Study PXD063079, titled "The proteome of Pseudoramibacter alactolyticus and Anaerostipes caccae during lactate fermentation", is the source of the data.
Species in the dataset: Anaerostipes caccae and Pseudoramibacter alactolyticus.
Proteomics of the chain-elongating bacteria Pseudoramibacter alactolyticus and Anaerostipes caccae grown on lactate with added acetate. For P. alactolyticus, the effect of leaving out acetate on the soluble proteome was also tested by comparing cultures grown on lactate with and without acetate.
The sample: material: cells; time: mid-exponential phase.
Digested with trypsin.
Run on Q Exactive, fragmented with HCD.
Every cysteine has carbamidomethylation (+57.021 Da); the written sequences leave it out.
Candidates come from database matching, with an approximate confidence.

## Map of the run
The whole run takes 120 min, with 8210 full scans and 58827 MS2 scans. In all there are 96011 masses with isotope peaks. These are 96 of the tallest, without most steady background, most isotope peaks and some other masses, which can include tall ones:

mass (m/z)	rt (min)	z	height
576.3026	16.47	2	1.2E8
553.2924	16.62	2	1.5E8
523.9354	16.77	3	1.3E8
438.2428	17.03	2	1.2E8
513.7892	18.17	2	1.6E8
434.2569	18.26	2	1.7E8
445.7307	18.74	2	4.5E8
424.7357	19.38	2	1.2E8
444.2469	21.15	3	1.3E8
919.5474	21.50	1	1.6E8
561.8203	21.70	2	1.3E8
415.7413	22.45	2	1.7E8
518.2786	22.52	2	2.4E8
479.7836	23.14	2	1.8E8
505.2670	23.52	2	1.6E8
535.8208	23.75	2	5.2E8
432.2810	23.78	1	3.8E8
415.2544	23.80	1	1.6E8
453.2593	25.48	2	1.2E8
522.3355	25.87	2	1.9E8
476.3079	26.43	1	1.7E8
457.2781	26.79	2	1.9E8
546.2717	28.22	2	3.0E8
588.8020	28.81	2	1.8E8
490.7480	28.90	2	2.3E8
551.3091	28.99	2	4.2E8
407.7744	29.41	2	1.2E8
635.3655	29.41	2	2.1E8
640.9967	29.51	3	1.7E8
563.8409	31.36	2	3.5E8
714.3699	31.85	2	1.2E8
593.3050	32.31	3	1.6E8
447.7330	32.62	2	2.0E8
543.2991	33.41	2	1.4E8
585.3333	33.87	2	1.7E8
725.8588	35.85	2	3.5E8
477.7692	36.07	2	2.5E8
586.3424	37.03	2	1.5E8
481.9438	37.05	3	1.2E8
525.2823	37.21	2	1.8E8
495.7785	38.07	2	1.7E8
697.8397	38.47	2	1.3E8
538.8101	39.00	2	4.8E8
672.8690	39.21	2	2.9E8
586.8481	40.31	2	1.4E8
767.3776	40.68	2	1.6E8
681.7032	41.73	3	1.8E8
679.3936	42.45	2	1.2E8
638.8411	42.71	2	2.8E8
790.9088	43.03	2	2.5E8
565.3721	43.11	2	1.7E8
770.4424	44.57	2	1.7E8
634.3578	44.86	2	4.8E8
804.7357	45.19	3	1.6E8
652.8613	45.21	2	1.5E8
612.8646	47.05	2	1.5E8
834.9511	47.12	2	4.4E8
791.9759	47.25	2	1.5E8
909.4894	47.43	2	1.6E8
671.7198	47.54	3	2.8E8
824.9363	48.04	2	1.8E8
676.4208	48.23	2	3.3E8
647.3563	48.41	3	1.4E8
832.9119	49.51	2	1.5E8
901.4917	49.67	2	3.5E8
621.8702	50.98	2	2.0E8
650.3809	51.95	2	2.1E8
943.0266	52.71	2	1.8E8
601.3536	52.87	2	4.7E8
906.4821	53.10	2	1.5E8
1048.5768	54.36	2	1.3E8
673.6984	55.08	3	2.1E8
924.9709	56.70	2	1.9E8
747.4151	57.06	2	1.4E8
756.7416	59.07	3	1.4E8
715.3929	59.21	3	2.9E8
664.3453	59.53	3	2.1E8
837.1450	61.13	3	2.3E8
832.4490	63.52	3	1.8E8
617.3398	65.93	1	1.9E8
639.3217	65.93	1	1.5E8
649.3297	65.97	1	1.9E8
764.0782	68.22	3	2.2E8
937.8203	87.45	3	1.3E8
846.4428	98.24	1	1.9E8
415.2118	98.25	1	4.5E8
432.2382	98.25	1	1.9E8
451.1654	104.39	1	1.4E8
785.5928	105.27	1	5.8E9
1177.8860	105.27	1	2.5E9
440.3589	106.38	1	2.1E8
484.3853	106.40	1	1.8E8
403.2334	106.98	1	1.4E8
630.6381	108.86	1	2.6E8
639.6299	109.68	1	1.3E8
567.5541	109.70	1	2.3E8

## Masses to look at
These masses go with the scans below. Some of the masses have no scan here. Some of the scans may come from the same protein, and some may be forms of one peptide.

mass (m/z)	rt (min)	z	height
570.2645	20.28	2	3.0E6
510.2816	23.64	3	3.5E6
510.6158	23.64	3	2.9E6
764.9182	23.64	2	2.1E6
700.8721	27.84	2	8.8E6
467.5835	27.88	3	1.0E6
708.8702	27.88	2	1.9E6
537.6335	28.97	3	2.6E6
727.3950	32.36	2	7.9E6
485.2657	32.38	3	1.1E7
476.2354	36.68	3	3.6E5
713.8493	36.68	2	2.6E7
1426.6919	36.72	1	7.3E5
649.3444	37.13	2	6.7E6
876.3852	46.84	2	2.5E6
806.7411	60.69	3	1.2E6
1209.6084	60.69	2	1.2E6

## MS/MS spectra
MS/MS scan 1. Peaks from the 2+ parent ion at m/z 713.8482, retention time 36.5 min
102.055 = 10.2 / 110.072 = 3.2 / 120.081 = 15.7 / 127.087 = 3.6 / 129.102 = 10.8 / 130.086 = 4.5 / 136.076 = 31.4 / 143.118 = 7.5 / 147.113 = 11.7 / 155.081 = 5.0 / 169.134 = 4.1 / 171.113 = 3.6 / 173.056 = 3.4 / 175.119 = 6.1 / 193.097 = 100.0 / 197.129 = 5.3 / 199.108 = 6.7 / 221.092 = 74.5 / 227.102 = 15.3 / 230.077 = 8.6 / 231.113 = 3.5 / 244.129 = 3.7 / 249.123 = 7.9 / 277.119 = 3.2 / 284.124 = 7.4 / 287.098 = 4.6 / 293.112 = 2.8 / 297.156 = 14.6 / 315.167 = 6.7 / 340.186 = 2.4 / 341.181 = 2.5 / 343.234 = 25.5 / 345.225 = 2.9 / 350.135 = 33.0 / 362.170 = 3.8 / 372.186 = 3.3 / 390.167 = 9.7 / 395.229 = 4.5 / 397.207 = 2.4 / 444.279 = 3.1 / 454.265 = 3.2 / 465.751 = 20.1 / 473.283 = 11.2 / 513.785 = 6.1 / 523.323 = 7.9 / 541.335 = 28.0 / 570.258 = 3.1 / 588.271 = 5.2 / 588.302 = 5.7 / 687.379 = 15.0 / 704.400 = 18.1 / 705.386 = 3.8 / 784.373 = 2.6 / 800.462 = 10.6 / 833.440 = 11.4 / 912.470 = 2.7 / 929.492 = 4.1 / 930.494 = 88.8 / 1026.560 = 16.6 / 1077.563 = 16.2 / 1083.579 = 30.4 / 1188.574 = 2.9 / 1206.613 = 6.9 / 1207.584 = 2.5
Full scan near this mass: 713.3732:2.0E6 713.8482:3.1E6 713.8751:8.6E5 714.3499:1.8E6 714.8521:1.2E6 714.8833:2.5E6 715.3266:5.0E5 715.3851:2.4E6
Proposed peptide: GYEFPEYPTPVK
ID confidence: 0.99
Other candidates: none in contention
Source protein: Glutamate synthase (NADPH), homotetrameric (gltA, B0MGB5, Anaerostipes caccae)
Peak annotations:
102.055 = 10.2 Imm-E / 110.072 = 3.2 ? / 120.081 = 15.7 Imm-F / 127.087 = 3.6 ? / 129.102 = 10.8 y1-H2O / 130.086 = 4.5 y1-NH3 / 136.076 = 31.4 Imm-Y / 143.118 = 7.5 ? / 147.113 = 11.7 y1 / 155.081 = 5.0 ? / 169.134 = 4.1 int. PV-CO / 171.113 = 3.6 int. PT-CO / 173.056 = 3.4 ? / 175.119 = 6.1 ? / 193.097 = 100.0 a2 / 197.129 = 5.3 int. PV / 199.108 = 6.7 int. PT / 221.092 = 74.5 b2 / 227.102 = 15.3 int. PE / 230.077 = 8.6 ? / 231.113 = 3.5 ? / 244.129 = 3.7 ? / 249.123 = 7.9 int. EF-CO / 277.119 = 3.2 int. EF / 284.124 = 7.4 ? / 287.098 = 4.6 ? / 293.112 = 2.8 int. YE / 297.156 = 14.6 ? / 315.167 = 6.7 ? / 340.186 = 2.4 ? / 341.181 = 2.5 ? / 343.234 = 25.5 y3 / 345.225 = 2.9 ? / 350.135 = 33.0 b3 / 362.170 = 3.8 int. YPT / 372.186 = 3.3 ? / 390.167 = 9.7 int. PEY / 395.229 = 4.5 int. PTPV / 397.207 = 2.4 ? / 444.279 = 3.1 y4 / 454.265 = 3.2 ? / 465.751 = 20.1 y8²⁺ / 473.283 = 11.2 ? / 513.785 = 6.1 ? / 523.323 = 7.9 y5-H2O / 541.335 = 28.0 y5 / 570.258 = 3.1 ? / 588.271 = 5.2 int. PEYPT / 588.302 = 5.7 ? / 687.379 = 15.0 ? / 704.400 = 18.1 y6 / 705.386 = 3.8 ? / 784.373 = 2.6 ? / 800.462 = 10.6 ? / 833.440 = 11.4 y7 / 912.470 = 2.7 ? / 929.492 = 4.1 ? / 930.494 = 88.8 y8 / 1026.560 = 16.6 ? / 1077.563 = 16.2 y9 / 1083.579 = 30.4 ? / 1188.574 = 2.9 ? / 1206.613 = 6.9 y10 / 1207.584 = 2.5 ?

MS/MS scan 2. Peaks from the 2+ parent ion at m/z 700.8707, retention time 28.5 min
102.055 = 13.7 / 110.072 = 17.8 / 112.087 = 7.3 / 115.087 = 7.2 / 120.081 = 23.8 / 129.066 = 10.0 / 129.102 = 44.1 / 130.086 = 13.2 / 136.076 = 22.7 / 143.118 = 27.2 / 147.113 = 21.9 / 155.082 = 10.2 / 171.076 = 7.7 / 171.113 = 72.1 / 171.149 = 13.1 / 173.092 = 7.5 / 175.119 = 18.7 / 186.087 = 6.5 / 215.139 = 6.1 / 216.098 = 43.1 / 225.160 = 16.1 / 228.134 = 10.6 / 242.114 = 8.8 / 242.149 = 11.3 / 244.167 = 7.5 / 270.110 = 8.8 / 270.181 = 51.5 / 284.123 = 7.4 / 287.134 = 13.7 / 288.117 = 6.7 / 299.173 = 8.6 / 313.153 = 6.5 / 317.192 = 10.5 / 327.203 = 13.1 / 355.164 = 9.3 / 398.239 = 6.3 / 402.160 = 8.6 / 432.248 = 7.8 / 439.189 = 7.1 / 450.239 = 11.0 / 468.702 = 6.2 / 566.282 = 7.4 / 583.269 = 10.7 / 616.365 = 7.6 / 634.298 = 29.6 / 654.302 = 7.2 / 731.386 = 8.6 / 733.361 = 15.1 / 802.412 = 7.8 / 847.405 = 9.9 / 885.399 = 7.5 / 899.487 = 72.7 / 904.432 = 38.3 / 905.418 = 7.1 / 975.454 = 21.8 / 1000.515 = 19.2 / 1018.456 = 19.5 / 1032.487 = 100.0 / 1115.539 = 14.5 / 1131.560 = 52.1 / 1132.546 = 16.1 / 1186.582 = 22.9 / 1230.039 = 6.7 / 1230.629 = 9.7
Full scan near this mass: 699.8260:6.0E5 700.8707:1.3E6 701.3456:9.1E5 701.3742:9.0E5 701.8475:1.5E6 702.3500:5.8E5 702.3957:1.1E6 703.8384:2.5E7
Proposed peptide: VAVVGAGNVAMDAAR
ID confidence: 0.99
Other candidates: none in contention
Source protein: Glutamate synthase (NADPH), homotetrameric (gltA, B0MGB5, Anaerostipes caccae)
Peak annotations:
102.055 = 13.7 ? / 110.072 = 17.8 ? / 112.087 = 7.3 Imm-R-NH3 / 115.087 = 7.2 ? / 120.081 = 23.8 ? / 129.066 = 10.0 int. GA / 129.102 = 44.1 ? / 130.086 = 13.2 ? / 136.076 = 22.7 ? / 143.118 = 27.2 a2 / 147.113 = 21.9 ? / 155.082 = 10.2 ? / 171.076 = 7.7 ? / 171.113 = 72.1 b2 / 171.149 = 13.1 ? / 173.092 = 7.5 ? / 175.119 = 18.7 y1 / 186.087 = 6.5 int. GAG / 215.139 = 6.1 ? / 216.098 = 43.1 ? / 225.160 = 16.1 ? / 228.134 = 10.6 int. VGA / 242.114 = 8.8 ? / 242.149 = 11.3 ? / 244.167 = 7.5 ? / 270.110 = 8.8 ? / 270.181 = 51.5 b3 / 284.123 = 7.4 ? / 287.134 = 13.7 ? / 288.117 = 6.7 ? / 299.173 = 8.6 ? / 313.153 = 6.5 ? / 317.192 = 10.5 y3 / 327.203 = 13.1 int. AVVG / 355.164 = 9.3 ? / 398.239 = 6.3 ? / 402.160 = 8.6 ? / 432.248 = 7.8 ? / 439.189 = 7.1 ? / 450.239 = 11.0 ? / 468.702 = 6.2 ? / 566.282 = 7.4 y12²⁺ / 583.269 = 10.7 ? / 616.365 = 7.6 ? / 634.298 = 29.6 y6 / 654.302 = 7.2 ? / 731.386 = 8.6 ? / 733.361 = 15.1 y7 / 802.412 = 7.8 ? / 847.405 = 9.9 y8 / 885.399 = 7.5 ? / 899.487 = 72.7 ? / 904.432 = 38.3 y9 / 905.418 = 7.1 ? / 975.454 = 21.8 y10 / 1000.515 = 19.2 ? / 1018.456 = 19.5 ? / 1032.487 = 100.0 y11 / 1115.539 = 14.5 ? / 1131.560 = 52.1 y12 / 1132.546 = 16.1 ? / 1186.582 = 22.9 ? / 1230.039 = 6.7 ? / 1230.629 = 9.7 y13

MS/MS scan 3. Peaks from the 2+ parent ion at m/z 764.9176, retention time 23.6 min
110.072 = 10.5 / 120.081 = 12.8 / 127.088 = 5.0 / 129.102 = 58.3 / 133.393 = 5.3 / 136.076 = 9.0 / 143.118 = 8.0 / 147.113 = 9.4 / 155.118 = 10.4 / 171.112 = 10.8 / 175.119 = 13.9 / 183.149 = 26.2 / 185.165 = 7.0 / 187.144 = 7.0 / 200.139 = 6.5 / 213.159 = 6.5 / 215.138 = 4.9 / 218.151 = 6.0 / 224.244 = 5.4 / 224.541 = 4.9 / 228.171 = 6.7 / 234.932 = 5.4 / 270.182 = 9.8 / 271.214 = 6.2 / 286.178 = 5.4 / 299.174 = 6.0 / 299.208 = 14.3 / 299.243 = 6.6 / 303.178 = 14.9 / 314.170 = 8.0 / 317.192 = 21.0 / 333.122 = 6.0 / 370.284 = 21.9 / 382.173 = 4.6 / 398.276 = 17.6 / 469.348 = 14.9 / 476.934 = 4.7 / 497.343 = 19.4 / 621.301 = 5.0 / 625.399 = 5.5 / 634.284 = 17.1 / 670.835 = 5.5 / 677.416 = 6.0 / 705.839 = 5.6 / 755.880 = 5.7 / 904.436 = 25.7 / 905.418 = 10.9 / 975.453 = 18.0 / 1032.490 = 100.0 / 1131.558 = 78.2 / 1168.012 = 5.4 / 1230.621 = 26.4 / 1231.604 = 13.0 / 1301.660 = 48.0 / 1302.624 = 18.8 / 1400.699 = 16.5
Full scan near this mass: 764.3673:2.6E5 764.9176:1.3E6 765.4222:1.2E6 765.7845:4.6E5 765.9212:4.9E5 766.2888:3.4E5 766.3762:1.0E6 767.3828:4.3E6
Against scan 2, the neutral mass is about 128.09 Da heavier. The peaks in common include scan 2's y1, y3, y9, y10, y11, y12 and y13. Moved by the same mass: scan 2's b2 to 299.21 (b3 here), b3 to 398.28 (b4 here).
Proposed peptide: KVAVVGAGNVAMDAAR
ID confidence: 0.99
Other candidates: none in contention
Source protein: Glutamate synthase (NADPH), homotetrameric (gltA, B0MGB5, Anaerostipes caccae)
Peak annotations:
110.072 = 10.5 ? / 120.081 = 12.8 ? / 127.088 = 5.0 ? / 129.102 = 58.3 ? / 133.393 = 5.3 ? / 136.076 = 9.0 ? / 143.118 = 8.0 int. VA-CO / 147.113 = 9.4 ? / 155.118 = 10.4 ? / 171.112 = 10.8 int. VA / 175.119 = 13.9 y1 / 183.149 = 26.2 ? / 185.165 = 7.0 ? / 187.144 = 7.0 ? / 200.139 = 6.5 ? / 213.159 = 6.5 ? / 215.138 = 4.9 ? / 218.151 = 6.0 ? / 224.244 = 5.4 ? / 224.541 = 4.9 ? / 228.171 = 6.7 b2 / 234.932 = 5.4 ? / 270.182 = 9.8 int. VAV / 271.214 = 6.2 a3 / 286.178 = 5.4 ? / 299.174 = 6.0 ? / 299.208 = 14.3 b3 / 299.243 = 6.6 ? / 303.178 = 14.9 ? / 314.170 = 8.0 ? / 317.192 = 21.0 y3 / 333.122 = 6.0 ? / 370.284 = 21.9 a4 / 382.173 = 4.6 ? / 398.276 = 17.6 b4 / 469.348 = 14.9 a5 / 476.934 = 4.7 ? / 497.343 = 19.4 b5 / 621.301 = 5.0 ? / 625.399 = 5.5 b7 / 634.284 = 17.1 ? / 670.835 = 5.5 ? / 677.416 = 6.0 ? / 705.839 = 5.6 ? / 755.880 = 5.7 ? / 904.436 = 25.7 y9 / 905.418 = 10.9 ? / 975.453 = 18.0 y10 / 1032.490 = 100.0 y11 / 1131.558 = 78.2 y12 / 1168.012 = 5.4 ? / 1230.621 = 26.4 y13 / 1231.604 = 13.0 ? / 1301.660 = 48.0 y14 / 1302.624 = 18.8 ? / 1400.699 = 16.5 ?

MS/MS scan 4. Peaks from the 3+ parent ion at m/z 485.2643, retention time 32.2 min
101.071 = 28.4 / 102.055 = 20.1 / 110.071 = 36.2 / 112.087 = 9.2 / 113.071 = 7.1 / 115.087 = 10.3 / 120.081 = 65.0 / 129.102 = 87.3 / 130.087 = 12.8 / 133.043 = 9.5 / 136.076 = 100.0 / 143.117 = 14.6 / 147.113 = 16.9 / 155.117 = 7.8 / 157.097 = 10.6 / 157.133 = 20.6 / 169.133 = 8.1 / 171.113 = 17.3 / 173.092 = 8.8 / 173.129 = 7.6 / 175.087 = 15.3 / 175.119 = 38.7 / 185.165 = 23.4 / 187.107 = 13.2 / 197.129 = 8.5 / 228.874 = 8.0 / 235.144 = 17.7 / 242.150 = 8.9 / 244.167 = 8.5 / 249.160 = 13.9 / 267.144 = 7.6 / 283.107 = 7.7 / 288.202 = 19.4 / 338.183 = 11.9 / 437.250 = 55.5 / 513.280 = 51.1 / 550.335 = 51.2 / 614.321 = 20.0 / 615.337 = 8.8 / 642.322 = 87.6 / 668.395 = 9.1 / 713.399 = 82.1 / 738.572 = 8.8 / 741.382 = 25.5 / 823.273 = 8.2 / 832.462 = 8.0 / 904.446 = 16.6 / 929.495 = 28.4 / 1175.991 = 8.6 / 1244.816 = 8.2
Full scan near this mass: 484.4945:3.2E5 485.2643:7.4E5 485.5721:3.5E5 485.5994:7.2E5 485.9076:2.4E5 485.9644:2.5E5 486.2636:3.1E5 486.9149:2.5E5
Proposed peptide: RLGADEVYIVYR
ID confidence: 0.99
Other candidates: none in contention
Source protein: Glutamate synthase (NADPH), homotetrameric (gltA, B0MGB5, Anaerostipes caccae)
Peak annotations:
101.071 = 28.4 ? / 102.055 = 20.1 Imm-E / 110.071 = 36.2 ? / 112.087 = 9.2 Imm-R-NH3 / 113.071 = 7.1 ? / 115.087 = 10.3 ? / 120.081 = 65.0 ? / 129.102 = 87.3 ? / 130.087 = 12.8 ? / 133.043 = 9.5 ? / 136.076 = 100.0 Imm-Y / 143.117 = 14.6 int. LG-CO / 147.113 = 16.9 ? / 155.117 = 7.8 ? / 157.097 = 10.6 ? / 157.133 = 20.6 ? / 169.133 = 8.1 ? / 171.113 = 17.3 int. LG / 173.092 = 8.8 ? / 173.129 = 7.6 ? / 175.087 = 15.3 ? / 175.119 = 38.7 y1 / 185.165 = 23.4 ? / 187.107 = 13.2 ? / 197.129 = 8.5 ? / 228.874 = 8.0 ? / 235.144 = 17.7 ? / 242.150 = 8.9 int. LGA / 244.167 = 8.5 ? / 249.160 = 13.9 ? / 267.144 = 7.6 ? / 283.107 = 7.7 ? / 288.202 = 19.4 ? / 338.183 = 11.9 y2 / 437.250 = 55.5 y3 / 513.280 = 51.1 b5 / 550.335 = 51.2 y4 / 614.321 = 20.0 ? / 615.337 = 8.8 ? / 642.322 = 87.6 b6 / 668.395 = 9.1 ? / 713.399 = 82.1 y5 / 738.572 = 8.8 ? / 741.382 = 25.5 ? / 823.273 = 8.2 ? / 832.462 = 8.0 ? / 904.446 = 16.6 b8 / 929.495 = 28.4 ? / 1175.991 = 8.6 ? / 1244.816 = 8.2 ?

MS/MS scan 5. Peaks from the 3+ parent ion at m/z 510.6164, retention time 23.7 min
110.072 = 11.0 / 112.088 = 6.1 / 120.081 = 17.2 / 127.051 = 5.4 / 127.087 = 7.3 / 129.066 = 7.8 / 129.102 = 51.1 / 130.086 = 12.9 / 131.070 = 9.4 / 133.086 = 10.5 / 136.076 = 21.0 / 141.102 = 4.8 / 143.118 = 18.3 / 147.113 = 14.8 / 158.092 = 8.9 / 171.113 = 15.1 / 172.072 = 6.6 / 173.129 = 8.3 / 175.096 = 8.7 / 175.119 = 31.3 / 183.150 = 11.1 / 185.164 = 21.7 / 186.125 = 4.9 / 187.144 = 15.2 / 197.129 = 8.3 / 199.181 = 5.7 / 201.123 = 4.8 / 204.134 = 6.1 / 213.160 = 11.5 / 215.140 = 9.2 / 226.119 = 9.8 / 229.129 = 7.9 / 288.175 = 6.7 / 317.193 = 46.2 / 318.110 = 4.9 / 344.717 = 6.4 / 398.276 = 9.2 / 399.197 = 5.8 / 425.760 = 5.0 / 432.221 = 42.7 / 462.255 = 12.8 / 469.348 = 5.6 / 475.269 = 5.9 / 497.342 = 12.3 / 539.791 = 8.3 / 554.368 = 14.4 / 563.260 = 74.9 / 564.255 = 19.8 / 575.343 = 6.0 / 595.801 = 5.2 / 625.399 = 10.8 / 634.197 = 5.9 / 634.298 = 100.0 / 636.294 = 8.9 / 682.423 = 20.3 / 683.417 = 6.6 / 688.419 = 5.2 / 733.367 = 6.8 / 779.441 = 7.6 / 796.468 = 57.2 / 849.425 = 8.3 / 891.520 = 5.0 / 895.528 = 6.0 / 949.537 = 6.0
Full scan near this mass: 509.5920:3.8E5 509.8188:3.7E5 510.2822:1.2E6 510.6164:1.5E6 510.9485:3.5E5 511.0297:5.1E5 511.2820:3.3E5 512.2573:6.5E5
Proposed peptide: KVAVVGAGNVAMDAAR picked at isotope +1
ID confidence: 0.99
Other candidates: none in contention
Source protein: Glutamate synthase (NADPH), homotetrameric (gltA, B0MGB5, Anaerostipes caccae)
Peak annotations:
110.072 = 11.0 ? / 112.088 = 6.1 Imm-R-NH3 / 120.081 = 17.2 ? / 127.051 = 5.4 ? / 127.087 = 7.3 ? / 129.066 = 7.8 int. GA / 129.102 = 51.1 ? / 130.086 = 12.9 ? / 131.070 = 9.4 ? / 133.086 = 10.5 ? / 136.076 = 21.0 ? / 141.102 = 4.8 b3-H2O²⁺ / 143.118 = 18.3 int. VA-CO / 147.113 = 14.8 ? / 158.092 = 8.9 y1-NH3 / 171.113 = 15.1 int. VA / 172.072 = 6.6 int. GN / 173.129 = 8.3 ? / 175.096 = 8.7 ? / 175.119 = 31.3 y1 / 183.150 = 11.1 ? / 185.164 = 21.7 ? / 186.125 = 4.9 ? / 187.144 = 15.2 ? / 197.129 = 8.3 ? / 199.181 = 5.7 ? / 201.123 = 4.8 ? / 204.134 = 6.1 ? / 213.160 = 11.5 ? / 215.140 = 9.2 ? / 226.119 = 9.8 ? / 229.129 = 7.9 y2-NH3 / 288.175 = 6.7 ? / 317.193 = 46.2 y3 / 318.110 = 4.9 int. AMD / 344.717 = 6.4 ? / 398.276 = 9.2 b4 / 399.197 = 5.8 ? / 425.760 = 5.0 ? / 432.221 = 42.7 y4 / 462.255 = 12.8 ? / 469.348 = 5.6 a5 / 475.269 = 5.9 ? / 497.342 = 12.3 b5 / 539.791 = 8.3 ? / 554.368 = 14.4 b6 / 563.260 = 74.9 y5 / 564.255 = 19.8 ? / 575.343 = 6.0 ? / 595.801 = 5.2 ? / 625.399 = 10.8 b7 / 634.197 = 5.9 ? / 634.298 = 100.0 y6 / 636.294 = 8.9 ? / 682.423 = 20.3 b8 / 683.417 = 6.6 ? / 688.419 = 5.2 ? / 733.367 = 6.8 y7 / 779.441 = 7.6 b9-NH3 / 796.468 = 57.2 b9 / 849.425 = 8.3 ? / 891.520 = 5.0 ? / 895.528 = 6.0 b10 / 949.537 = 6.0 b11-NH3

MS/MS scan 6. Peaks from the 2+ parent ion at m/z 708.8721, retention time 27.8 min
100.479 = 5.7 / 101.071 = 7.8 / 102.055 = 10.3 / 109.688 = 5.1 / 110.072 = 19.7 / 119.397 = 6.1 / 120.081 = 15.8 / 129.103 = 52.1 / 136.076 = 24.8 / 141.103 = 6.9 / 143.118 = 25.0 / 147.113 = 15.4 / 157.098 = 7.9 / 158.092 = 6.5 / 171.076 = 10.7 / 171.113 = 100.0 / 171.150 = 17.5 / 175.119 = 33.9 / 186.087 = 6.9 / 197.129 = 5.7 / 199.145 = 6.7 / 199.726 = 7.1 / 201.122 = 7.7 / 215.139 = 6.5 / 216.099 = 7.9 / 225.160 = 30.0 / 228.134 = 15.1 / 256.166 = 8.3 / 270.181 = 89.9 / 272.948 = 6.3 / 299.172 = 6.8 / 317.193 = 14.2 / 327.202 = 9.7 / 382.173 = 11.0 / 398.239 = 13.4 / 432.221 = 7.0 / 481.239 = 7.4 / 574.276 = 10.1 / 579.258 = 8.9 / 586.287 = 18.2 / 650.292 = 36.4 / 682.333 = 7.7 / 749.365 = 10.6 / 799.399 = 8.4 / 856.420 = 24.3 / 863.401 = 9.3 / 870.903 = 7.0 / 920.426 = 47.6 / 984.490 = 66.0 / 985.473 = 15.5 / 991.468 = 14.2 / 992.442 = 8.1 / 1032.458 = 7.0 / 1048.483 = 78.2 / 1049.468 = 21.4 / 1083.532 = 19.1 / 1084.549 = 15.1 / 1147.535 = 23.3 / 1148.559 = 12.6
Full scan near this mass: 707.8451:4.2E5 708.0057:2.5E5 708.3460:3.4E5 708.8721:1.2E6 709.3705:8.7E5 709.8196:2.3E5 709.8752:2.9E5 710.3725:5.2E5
Relative to scan 2, the neutral mass is about 16.00 Da heavier. Shared peaks include scan 2's b2, b3, y1 and y3. Shifted by that mass: scan 2's y6 to 650.29, y7 to 749.37, y8 to 863.40, y9 to 920.43, y10 to 991.47.
Proposed peptide: VAVVGAGNVAM[+15.9949]DAAR
ID confidence: 0.99
Other candidates: none in contention
Source protein: Glutamate synthase (NADPH), homotetrameric (gltA, B0MGB5, Anaerostipes caccae)
Peak annotations:
100.479 = 5.7 ? / 101.071 = 7.8 ? / 102.055 = 10.3 ? / 109.688 = 5.1 ? / 110.072 = 19.7 ? / 119.397 = 6.1 ? / 120.081 = 15.8 ? / 129.103 = 52.1 int. VG-CO / 136.076 = 24.8 ? / 141.103 = 6.9 ? / 143.118 = 25.0 a2 / 147.113 = 15.4 ? / 157.098 = 7.9 int. VG / 158.092 = 6.5 y1-NH3 / 171.076 = 10.7 ? / 171.113 = 100.0 b2 / 171.150 = 17.5 int. VV-CO / 175.119 = 33.9 y1 / 186.087 = 6.9 int. GAG / 197.129 = 5.7 ? / 199.145 = 6.7 int. VV / 199.726 = 7.1 ? / 201.122 = 7.7 ? / 215.139 = 6.5 ? / 216.099 = 7.9 ? / 225.160 = 30.0 ? / 228.134 = 15.1 int. VGA / 256.166 = 8.3 int. VVG / 270.181 = 89.9 b3 / 272.948 = 6.3 ? / 299.172 = 6.8 ? / 317.193 = 14.2 y3 / 327.202 = 9.7 int. AVVG / 382.173 = 11.0 ? / 398.239 = 13.4 ? / 432.221 = 7.0 y4 / 481.239 = 7.4 ? / 574.276 = 10.1 y12²⁺ / 579.258 = 8.9 y5 / 586.287 = 18.2 ? / 650.292 = 36.4 y6 / 682.333 = 7.7 ? / 749.365 = 10.6 y7 / 799.399 = 8.4 ? / 856.420 = 24.3 ? / 863.401 = 9.3 y8 / 870.903 = 7.0 ? / 920.426 = 47.6 y9 / 984.490 = 66.0 y11-CH4SO / 985.473 = 15.5 ? / 991.468 = 14.2 y10 / 992.442 = 8.1 ? / 1032.458 = 7.0 ? / 1048.483 = 78.2 y11 / 1049.468 = 21.4 ? / 1083.532 = 19.1 ? / 1084.549 = 15.1 ? / 1147.535 = 23.3 ? / 1148.559 = 12.6 ?

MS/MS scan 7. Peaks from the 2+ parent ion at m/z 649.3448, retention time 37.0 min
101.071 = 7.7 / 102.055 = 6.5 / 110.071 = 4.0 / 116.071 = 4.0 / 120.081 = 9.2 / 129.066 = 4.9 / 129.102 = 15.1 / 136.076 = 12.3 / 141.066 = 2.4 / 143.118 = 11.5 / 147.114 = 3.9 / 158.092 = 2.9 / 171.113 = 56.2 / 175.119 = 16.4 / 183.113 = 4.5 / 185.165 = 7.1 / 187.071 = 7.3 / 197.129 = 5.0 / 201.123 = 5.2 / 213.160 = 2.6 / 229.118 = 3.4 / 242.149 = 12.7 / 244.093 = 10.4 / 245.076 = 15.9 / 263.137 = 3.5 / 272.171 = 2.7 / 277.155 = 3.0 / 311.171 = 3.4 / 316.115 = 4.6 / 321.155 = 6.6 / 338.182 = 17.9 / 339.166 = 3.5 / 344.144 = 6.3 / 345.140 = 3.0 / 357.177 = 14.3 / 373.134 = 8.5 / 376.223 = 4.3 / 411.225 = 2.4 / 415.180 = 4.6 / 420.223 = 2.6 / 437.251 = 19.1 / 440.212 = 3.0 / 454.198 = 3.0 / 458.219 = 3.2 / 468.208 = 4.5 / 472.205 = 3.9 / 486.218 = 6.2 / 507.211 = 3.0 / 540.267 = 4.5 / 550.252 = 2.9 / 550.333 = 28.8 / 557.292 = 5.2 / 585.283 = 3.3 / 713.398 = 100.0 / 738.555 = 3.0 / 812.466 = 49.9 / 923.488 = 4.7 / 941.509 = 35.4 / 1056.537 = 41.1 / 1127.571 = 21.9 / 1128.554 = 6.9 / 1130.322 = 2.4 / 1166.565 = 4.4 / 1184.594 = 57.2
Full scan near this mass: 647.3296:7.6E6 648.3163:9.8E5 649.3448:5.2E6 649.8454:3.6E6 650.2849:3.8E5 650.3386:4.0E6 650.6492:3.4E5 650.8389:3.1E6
Relative to scan 4, this peptide measures about 156.10 Da lighter. The peaks in common include scan 4's y1, y2, y3, y4 and y5. Moved by the same mass: that scan's b5 to 357.18 (b4 here), b6 to 486.22 (b5 here).
Proposed peptide: LGADEVYIVYR
ID confidence: 0.99
Other candidates: none in contention
Source protein: Glutamate synthase (NADPH), homotetrameric (gltA, B0MGB5, Anaerostipes caccae)
Peak annotations:
101.071 = 7.7 int. GA-CO / 102.055 = 6.5 Imm-E / 110.071 = 4.0 ? / 116.071 = 4.0 ? / 120.081 = 9.2 ? / 129.066 = 4.9 int. GA / 129.102 = 15.1 ? / 136.076 = 12.3 Imm-Y / 141.066 = 2.4 ? / 143.118 = 11.5 a2 / 147.114 = 3.9 ? / 158.092 = 2.9 y1-NH3 / 171.113 = 56.2 b2 / 175.119 = 16.4 y1 / 183.113 = 4.5 ? / 185.165 = 7.1 int. IV-CO / 187.071 = 7.3 int. AD / 197.129 = 5.0 ? / 201.123 = 5.2 int. EV-CO / 213.160 = 2.6 int. IV / 229.118 = 3.4 int. EV / 242.149 = 12.7 b3 / 244.093 = 10.4 int. GAD / 245.076 = 15.9 int. DE / 263.137 = 3.5 int. VY / 272.171 = 2.7 ? / 277.155 = 3.0 int. YI / 311.171 = 3.4 ? / 316.115 = 4.6 int. ADE / 321.155 = 6.6 y2-NH3 / 338.182 = 17.9 y2 / 339.166 = 3.5 b4-H2O / 344.144 = 6.3 int. DEV / 345.140 = 3.0 ? / 357.177 = 14.3 b4 / 373.134 = 8.5 int. GADE / 376.223 = 4.3 int. VYI / 411.225 = 2.4 ? / 415.180 = 4.6 int. ADEV / 420.223 = 2.6 y3-NH3 / 437.251 = 19.1 y3 / 440.212 = 3.0 ? / 454.198 = 3.0 ? / 458.219 = 3.2 ? / 468.208 = 4.5 b5-H2O / 472.205 = 3.9 ? / 486.218 = 6.2 b5 / 507.211 = 3.0 int. DEVY / 540.267 = 4.5 ? / 550.252 = 2.9 ? / 550.333 = 28.8 y4 / 557.292 = 5.2 a6 / 585.283 = 3.3 b6 / 713.398 = 100.0 y5 / 738.555 = 3.0 ? / 812.466 = 49.9 y6 / 923.488 = 4.7 ? / 941.509 = 35.4 y7 / 1056.537 = 41.1 y8 / 1127.571 = 21.9 y9 / 1128.554 = 6.9 ? / 1130.322 = 2.4 ? / 1166.565 = 4.4 ? / 1184.594 = 57.2 y10

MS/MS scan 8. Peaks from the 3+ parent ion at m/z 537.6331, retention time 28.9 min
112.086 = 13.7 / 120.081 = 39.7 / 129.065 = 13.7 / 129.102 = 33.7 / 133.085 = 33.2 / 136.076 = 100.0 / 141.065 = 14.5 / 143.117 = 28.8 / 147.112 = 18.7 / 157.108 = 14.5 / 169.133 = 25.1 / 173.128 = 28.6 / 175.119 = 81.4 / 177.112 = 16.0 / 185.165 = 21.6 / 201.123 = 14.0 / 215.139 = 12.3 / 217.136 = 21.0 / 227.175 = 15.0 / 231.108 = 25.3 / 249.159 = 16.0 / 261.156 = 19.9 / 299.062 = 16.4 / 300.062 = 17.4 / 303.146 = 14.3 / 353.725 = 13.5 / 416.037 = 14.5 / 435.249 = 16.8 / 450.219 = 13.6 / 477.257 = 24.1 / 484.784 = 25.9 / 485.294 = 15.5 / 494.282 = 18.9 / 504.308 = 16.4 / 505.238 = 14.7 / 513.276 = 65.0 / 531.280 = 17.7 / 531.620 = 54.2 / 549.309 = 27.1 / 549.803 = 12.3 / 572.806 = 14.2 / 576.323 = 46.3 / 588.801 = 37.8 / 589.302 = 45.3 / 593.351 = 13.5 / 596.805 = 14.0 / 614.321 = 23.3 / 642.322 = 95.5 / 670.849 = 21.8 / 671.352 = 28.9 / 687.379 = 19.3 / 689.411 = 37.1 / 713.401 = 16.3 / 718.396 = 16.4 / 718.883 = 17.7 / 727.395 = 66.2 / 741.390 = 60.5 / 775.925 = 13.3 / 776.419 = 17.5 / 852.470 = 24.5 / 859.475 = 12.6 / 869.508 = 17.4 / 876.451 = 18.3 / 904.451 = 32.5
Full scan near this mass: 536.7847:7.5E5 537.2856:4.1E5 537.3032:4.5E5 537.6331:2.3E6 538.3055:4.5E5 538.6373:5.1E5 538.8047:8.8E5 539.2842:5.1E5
Proposed peptide: RLGADEVYIVYRR picked at isotope +1
ID confidence: 0.99
Other candidates: none in contention
Source protein: Glutamate synthase (NADPH), homotetrameric (gltA, B0MGB5, Anaerostipes caccae)
Peak annotations:
112.086 = 13.7 Imm-R-NH3 / 120.081 = 39.7 ? / 129.065 = 13.7 int. GA / 129.102 = 33.7 ? / 133.085 = 33.2 ? / 136.076 = 100.0 Imm-Y / 141.065 = 14.5 ? / 143.117 = 28.8 ? / 147.112 = 18.7 ? / 157.108 = 14.5 y1-H2O / 169.133 = 25.1 ? / 173.128 = 28.6 ? / 175.119 = 81.4 y1 / 177.112 = 16.0 ? / 185.165 = 21.6 ? / 201.123 = 14.0 ? / 215.139 = 12.3 ? / 217.136 = 21.0 ? / 227.175 = 15.0 ? / 231.108 = 25.3 ? / 249.159 = 16.0 ? / 261.156 = 19.9 ? / 299.062 = 16.4 ? / 300.062 = 17.4 ? / 303.146 = 14.3 ? / 353.725 = 13.5 y5²⁺ / 416.037 = 14.5 ? / 435.249 = 16.8 y6²⁺ / 450.219 = 13.6 ? / 477.257 = 24.1 y3-NH3 / 484.784 = 25.9 y7²⁺ / 485.294 = 15.5 ? / 494.282 = 18.9 y3 / 504.308 = 16.4 ? / 505.238 = 14.7 ? / 513.276 = 65.0 b5 / 531.280 = 17.7 ? / 531.620 = 54.2 prec-NH3³⁺ / 549.309 = 27.1 y8²⁺ / 549.803 = 12.3 b10-H2O²⁺ / 572.806 = 14.2 ? / 576.323 = 46.3 y4-NH3 / 588.801 = 37.8 ? / 589.302 = 45.3 ? / 593.351 = 13.5 y4 / 596.805 = 14.0 ? / 614.321 = 23.3 a6 / 642.322 = 95.5 b6 / 670.849 = 21.8 y11²⁺ / 671.352 = 28.9 y11²⁺ 13C / 687.379 = 19.3 ? / 689.411 = 37.1 y5-NH3 / 713.401 = 16.3 ? / 718.396 = 16.4 b12²⁺ / 718.883 = 17.7 y12-NH3²⁺ / 727.395 = 66.2 y12²⁺ / 741.390 = 60.5 b7 / 775.925 = 13.3 ? / 776.419 = 17.5 ? / 852.470 = 24.5 y6-NH3 / 859.475 = 12.6 ? / 869.508 = 17.4 y6 / 876.451 = 18.3 a8 / 904.451 = 32.5 b8

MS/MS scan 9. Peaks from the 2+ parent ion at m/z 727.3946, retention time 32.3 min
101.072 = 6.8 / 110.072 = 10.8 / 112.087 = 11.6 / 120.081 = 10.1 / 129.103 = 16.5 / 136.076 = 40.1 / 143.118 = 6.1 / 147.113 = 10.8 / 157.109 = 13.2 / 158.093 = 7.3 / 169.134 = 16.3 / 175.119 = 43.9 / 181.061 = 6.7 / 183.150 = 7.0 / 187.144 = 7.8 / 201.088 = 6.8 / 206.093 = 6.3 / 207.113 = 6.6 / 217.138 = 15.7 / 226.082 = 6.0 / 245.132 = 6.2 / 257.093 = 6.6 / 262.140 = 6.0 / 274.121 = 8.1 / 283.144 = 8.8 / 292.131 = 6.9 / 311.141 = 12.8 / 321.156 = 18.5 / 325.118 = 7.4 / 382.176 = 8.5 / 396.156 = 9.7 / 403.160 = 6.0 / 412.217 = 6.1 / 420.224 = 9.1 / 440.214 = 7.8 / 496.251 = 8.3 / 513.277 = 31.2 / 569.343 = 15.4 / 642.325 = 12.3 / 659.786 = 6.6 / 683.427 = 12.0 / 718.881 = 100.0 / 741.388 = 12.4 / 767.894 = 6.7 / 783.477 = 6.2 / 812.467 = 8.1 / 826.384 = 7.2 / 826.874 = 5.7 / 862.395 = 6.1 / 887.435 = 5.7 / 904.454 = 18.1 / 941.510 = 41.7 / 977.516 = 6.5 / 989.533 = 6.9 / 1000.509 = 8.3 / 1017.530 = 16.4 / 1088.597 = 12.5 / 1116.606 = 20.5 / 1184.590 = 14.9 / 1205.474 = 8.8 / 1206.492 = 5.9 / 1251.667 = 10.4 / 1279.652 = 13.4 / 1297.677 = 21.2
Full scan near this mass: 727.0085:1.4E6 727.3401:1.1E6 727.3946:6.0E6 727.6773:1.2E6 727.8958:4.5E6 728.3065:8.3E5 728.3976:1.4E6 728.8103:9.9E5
The same neutral mass as scan 4, in a different charge state and at about the same time. The peaks in common include that scan's b5, b6, b8 and y1.
Proposed peptide: RLGADEVYIVYR
ID confidence: 0.99
Other candidates: none in contention
Source protein: Glutamate synthase (NADPH), homotetrameric (gltA, B0MGB5, Anaerostipes caccae)
Peak annotations:
101.072 = 6.8 ? / 110.072 = 10.8 ? / 112.087 = 11.6 Imm-R-NH3 / 120.081 = 10.1 ? / 129.103 = 16.5 ? / 136.076 = 40.1 Imm-Y / 143.118 = 6.1 ? / 147.113 = 10.8 ? / 157.109 = 13.2 y1-H2O / 158.093 = 7.3 y1-NH3 / 169.134 = 16.3 ? / 175.119 = 43.9 y1 / 181.061 = 6.7 ? / 183.150 = 7.0 ? / 187.144 = 7.8 ? / 201.088 = 6.8 ? / 206.093 = 6.3 ? / 207.113 = 6.6 ? / 217.138 = 15.7 ? / 226.082 = 6.0 ? / 245.132 = 6.2 ? / 257.093 = 6.6 ? / 262.140 = 6.0 ? / 274.121 = 8.1 ? / 283.144 = 8.8 ? / 292.131 = 6.9 ? / 311.141 = 12.8 ? / 321.156 = 18.5 y2-NH3 / 325.118 = 7.4 ? / 382.176 = 8.5 ? / 396.156 = 9.7 ? / 403.160 = 6.0 ? / 412.217 = 6.1 ? / 420.224 = 9.1 y3-NH3 / 440.214 = 7.8 ? / 496.251 = 8.3 b5-NH3 / 513.277 = 31.2 b5 / 569.343 = 15.4 ? / 642.325 = 12.3 b6 / 659.786 = 6.6 ? / 683.427 = 12.0 ? / 718.881 = 100.0 prec-NH3²⁺ / 741.388 = 12.4 b7 / 767.894 = 6.7 ? / 783.477 = 6.2 ? / 812.467 = 8.1 y6 / 826.384 = 7.2 ? / 826.874 = 5.7 ? / 862.395 = 6.1 ? / 887.435 = 5.7 b8-NH3 / 904.454 = 18.1 b8 / 941.510 = 41.7 y7 / 977.516 = 6.5 ? / 989.533 = 6.9 ? / 1000.509 = 8.3 b9-NH3 / 1017.530 = 16.4 b9 / 1088.597 = 12.5 ? / 1116.606 = 20.5 b10 / 1184.590 = 14.9 y10 / 1205.474 = 8.8 ? / 1206.492 = 5.9 ? / 1251.667 = 10.4 ? / 1279.652 = 13.4 ? / 1297.677 = 21.2 y11

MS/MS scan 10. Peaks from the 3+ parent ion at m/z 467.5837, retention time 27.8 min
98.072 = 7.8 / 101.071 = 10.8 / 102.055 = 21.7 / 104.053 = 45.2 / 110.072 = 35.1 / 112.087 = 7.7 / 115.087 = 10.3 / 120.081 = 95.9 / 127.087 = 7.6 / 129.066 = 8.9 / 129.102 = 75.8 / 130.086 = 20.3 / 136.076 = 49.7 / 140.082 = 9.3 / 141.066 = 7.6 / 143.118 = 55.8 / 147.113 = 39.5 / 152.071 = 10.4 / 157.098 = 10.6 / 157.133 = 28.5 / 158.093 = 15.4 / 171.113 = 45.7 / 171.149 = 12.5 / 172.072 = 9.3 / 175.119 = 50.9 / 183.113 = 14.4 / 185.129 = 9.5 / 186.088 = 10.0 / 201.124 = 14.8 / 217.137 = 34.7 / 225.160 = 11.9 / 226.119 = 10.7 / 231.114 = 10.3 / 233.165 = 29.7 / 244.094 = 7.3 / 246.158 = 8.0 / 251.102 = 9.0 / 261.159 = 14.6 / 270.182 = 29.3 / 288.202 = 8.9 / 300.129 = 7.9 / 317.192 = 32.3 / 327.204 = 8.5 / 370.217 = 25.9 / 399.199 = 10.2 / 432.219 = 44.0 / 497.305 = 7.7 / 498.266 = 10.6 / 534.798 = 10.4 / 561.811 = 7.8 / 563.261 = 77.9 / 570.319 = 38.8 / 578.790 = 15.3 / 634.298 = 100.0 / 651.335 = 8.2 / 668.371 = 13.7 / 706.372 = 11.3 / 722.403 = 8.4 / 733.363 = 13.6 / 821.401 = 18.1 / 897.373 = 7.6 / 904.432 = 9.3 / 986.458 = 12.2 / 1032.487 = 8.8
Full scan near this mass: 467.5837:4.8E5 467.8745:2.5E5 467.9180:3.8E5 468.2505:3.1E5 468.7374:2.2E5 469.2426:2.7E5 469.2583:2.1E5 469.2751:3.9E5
The same neutral mass as scan 2, at another charge. Shared peaks include scan 2's b2, b3, y1, y3, y6, y7, y9 and y11.
Proposed peptide: VAVVGAGNVAMDAAR
ID confidence: 0.85
Other candidates: VAVIGGGNVAMDAAR - 0.10
More than one sequence is compatible with the scan.
Source protein: Glutamate synthase (NADPH), homotetrameric (gltA, B0MGB5, Anaerostipes caccae)
Peak annotations (top candidate):
98.072 = 7.8 ? / 101.071 = 10.8 ? / 102.055 = 21.7 ? / 104.053 = 45.2 Imm-M / 110.072 = 35.1 ? / 112.087 = 7.7 Imm-R-NH3 / 115.087 = 10.3 ? / 120.081 = 95.9 ? / 127.087 = 7.6 ? / 129.066 = 8.9 ? / 129.102 = 75.8 ? / 130.086 = 20.3 ? / 136.076 = 49.7 ? / 140.082 = 9.3 ? / 141.066 = 7.6 ? / 143.118 = 55.8 a2 / 147.113 = 39.5 ? / 152.071 = 10.4 ? / 157.098 = 10.6 ? / 157.133 = 28.5 ? / 158.093 = 15.4 y1-NH3 / 171.113 = 45.7 b2 / 171.149 = 12.5 ? / 172.072 = 9.3 ? / 175.119 = 50.9 y1 / 183.113 = 14.4 ? / 185.129 = 9.5 ? / 186.088 = 10.0 int. GAG / 201.124 = 14.8 ? / 217.137 = 34.7 ? / 225.160 = 11.9 ? / 226.119 = 10.7 ? / 231.114 = 10.3 ? / 233.165 = 29.7 ? / 244.094 = 7.3 ? / 246.158 = 8.0 y2 / 251.102 = 9.0 ? / 261.159 = 14.6 ? / 270.182 = 29.3 b3 / 288.202 = 8.9 ? / 300.129 = 7.9 int. GAGN / 317.192 = 32.3 y3 / 327.204 = 8.5 int. AVVG / 370.217 = 25.9 ? / 399.199 = 10.2 ? / 432.219 = 44.0 y4 / 497.305 = 7.7 b6 / 498.266 = 10.6 ? / 534.798 = 10.4 ? / 561.811 = 7.8 ? / 563.261 = 77.9 y5 / 570.319 = 38.8 ? / 578.790 = 15.3 ? / 634.298 = 100.0 y6 / 651.335 = 8.2 y14²⁺ / 668.371 = 13.7 b8 / 706.372 = 11.3 ? / 722.403 = 8.4 ? / 733.363 = 13.6 y7 / 821.401 = 18.1 ? / 897.373 = 7.6 ? / 904.432 = 9.3 y9 / 986.458 = 12.2 ? / 1032.487 = 8.8 y11

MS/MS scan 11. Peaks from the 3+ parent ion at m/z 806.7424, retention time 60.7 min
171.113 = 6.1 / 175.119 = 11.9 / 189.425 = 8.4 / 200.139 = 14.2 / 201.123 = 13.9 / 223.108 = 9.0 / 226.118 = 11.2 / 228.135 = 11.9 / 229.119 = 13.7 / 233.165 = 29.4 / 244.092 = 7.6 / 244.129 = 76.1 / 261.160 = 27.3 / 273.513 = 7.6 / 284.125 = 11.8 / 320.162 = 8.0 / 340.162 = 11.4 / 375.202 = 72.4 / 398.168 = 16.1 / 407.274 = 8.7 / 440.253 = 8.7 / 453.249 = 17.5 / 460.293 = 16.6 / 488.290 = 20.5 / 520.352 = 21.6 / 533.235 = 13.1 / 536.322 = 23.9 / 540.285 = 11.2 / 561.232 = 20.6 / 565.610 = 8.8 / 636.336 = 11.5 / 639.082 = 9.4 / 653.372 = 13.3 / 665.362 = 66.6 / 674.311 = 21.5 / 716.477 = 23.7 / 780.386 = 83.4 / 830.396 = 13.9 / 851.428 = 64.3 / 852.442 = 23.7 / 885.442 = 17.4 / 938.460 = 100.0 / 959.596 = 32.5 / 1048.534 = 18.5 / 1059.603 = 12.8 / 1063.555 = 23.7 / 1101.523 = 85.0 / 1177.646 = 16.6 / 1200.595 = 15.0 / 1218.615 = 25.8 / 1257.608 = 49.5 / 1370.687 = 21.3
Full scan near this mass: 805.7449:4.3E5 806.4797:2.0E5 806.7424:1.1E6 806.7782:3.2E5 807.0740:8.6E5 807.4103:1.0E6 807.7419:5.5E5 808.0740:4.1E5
Proposed peptide: FLNIPGENYLGVYSAN[+0.9840]EFLTR
ID confidence: 0.99
Other candidates: none in contention
Source protein: Glutamate synthase (NADPH), homotetrameric (gltA, B0MGB5, Anaerostipes caccae)
Peak annotations:
171.113 = 6.1 int. LG / 175.119 = 11.9 y1 / 189.425 = 8.4 ? / 200.139 = 14.2 int. LN-CO / 201.123 = 13.9 ? / 223.108 = 9.0 ? / 226.118 = 11.2 ? / 228.135 = 11.9 int. LN / 229.119 = 13.7 ? / 233.165 = 29.4 a2 / 244.092 = 7.6 int. EN / 244.129 = 76.1 ? / 261.160 = 27.3 b2 / 273.513 = 7.6 ? / 284.125 = 11.8 int. PGE / 320.162 = 8.0 int. GVY / 340.162 = 11.4 ? / 375.202 = 72.4 b3 / 398.168 = 16.1 int. PGEN / 407.274 = 8.7 ? / 440.253 = 8.7 ? / 453.249 = 17.5 ? / 460.293 = 16.6 a4 / 488.290 = 20.5 b4 / 520.352 = 21.6 ? / 533.235 = 13.1 ? / 536.322 = 23.9 y4 / 540.285 = 11.2 ? / 561.232 = 20.6 int. PGENY / 565.610 = 8.8 ? / 636.336 = 11.5 ? / 639.082 = 9.4 ? / 653.372 = 13.3 ? / 665.362 = 66.6 y5 / 674.311 = 21.5 int. PGENYL / 716.477 = 23.7 ? / 780.386 = 83.4 y6 / 830.396 = 13.9 ? / 851.428 = 64.3 y7 / 852.442 = 23.7 ? / 885.442 = 17.4 b8 / 938.460 = 100.0 y8 / 959.596 = 32.5 ? / 1048.534 = 18.5 ? / 1059.603 = 12.8 ? / 1063.555 = 23.7 ? / 1101.523 = 85.0 y9 / 1177.646 = 16.6 ? / 1200.595 = 15.0 y10 / 1218.615 = 25.8 b11 / 1257.608 = 49.5 y11 / 1370.687 = 21.3 y12

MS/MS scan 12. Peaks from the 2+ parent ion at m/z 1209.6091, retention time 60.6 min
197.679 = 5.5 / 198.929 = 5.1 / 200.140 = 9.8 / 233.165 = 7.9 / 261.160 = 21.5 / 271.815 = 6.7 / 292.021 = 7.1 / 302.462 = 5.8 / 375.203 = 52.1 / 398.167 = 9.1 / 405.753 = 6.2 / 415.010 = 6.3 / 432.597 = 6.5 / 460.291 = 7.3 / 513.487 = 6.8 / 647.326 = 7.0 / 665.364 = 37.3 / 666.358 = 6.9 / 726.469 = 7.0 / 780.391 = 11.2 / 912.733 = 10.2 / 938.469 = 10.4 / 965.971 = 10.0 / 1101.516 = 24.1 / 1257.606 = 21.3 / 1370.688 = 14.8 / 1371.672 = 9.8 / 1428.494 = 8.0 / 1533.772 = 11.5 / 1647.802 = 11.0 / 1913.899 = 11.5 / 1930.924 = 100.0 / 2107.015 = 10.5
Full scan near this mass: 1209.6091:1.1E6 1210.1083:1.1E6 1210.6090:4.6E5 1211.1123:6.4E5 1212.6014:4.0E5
Same neutral mass as scan 11, at another charge and at about the same time. Shared peaks include scan 11's b2, b3, y5, y6, y8, y9, y11 and y12.
Proposed peptide: FLNIPGENYLGVYSAN[+0.9840]EFLTR
ID confidence: 0.98
Other candidates: none in contention
Source protein: Glutamate synthase (NADPH), homotetrameric (gltA, B0MGB5, Anaerostipes caccae)
Peak annotations:
197.679 = 5.5 ? / 198.929 = 5.1 ? / 200.140 = 9.8 ? / 233.165 = 7.9 a2 / 261.160 = 21.5 b2 / 271.815 = 6.7 ? / 292.021 = 7.1 ? / 302.462 = 5.8 ? / 375.203 = 52.1 b3 / 398.167 = 9.1 int. PGEN / 405.753 = 6.2 ? / 415.010 = 6.3 ? / 432.597 = 6.5 ? / 460.291 = 7.3 ? / 513.487 = 6.8 ? / 647.326 = 7.0 ? / 665.364 = 37.3 y5 / 666.358 = 6.9 ? / 726.469 = 7.0 ? / 780.391 = 11.2 y6 / 912.733 = 10.2 ? / 938.469 = 10.4 y8 / 965.971 = 10.0 y17²⁺ / 1101.516 = 24.1 y9 / 1257.606 = 21.3 y11 / 1370.688 = 14.8 y12 / 1371.672 = 9.8 ? / 1428.494 = 8.0 ? / 1533.772 = 11.5 y13 / 1647.802 = 11.0 y14 / 1913.899 = 11.5 y17-NH3 / 1930.924 = 100.0 y17 / 2107.015 = 10.5 ?

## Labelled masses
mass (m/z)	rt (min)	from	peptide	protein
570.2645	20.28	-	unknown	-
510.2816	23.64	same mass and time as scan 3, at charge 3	KVAVVGAGNVAMDAAR	gltA
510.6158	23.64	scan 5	KVAVVGAGNVAMDAAR picked at isotope +1	gltA
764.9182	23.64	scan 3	KVAVVGAGNVAMDAAR	gltA
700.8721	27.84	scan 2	VAVVGAGNVAMDAAR	gltA
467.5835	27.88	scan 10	VAVVGAGNVAMDAAR	gltA
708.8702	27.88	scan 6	VAVVGAGNVAM[+15.9949]DAAR	gltA
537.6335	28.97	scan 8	RLGADEVYIVYRR picked at isotope +1	gltA
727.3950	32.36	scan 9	RLGADEVYIVYR	gltA
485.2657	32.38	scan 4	RLGADEVYIVYR	gltA
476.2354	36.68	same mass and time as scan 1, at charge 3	GYEFPEYPTPVK	gltA
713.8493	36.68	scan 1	GYEFPEYPTPVK	gltA
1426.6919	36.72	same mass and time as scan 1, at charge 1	GYEFPEYPTPVK	gltA
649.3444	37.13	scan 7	LGADEVYIVYR	gltA
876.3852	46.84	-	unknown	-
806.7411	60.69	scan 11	FLNIPGENYLGVYSAN[+0.9840]EFLTR	gltA
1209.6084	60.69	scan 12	FLNIPGENYLGVYSAN[+0.9840]EFLTR	gltA

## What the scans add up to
- Scans 1, 2, 3, 4, 5, 6, 7, 8, 9, 10, 11 and 12: 7 peptides of Glutamate synthase (NADPH), homotetrameric (gltA, B0MGB5, Anaerostipes caccae). These scans cover residues 241-261, 267-278, 282-297 and 301-313 of its 462 residues.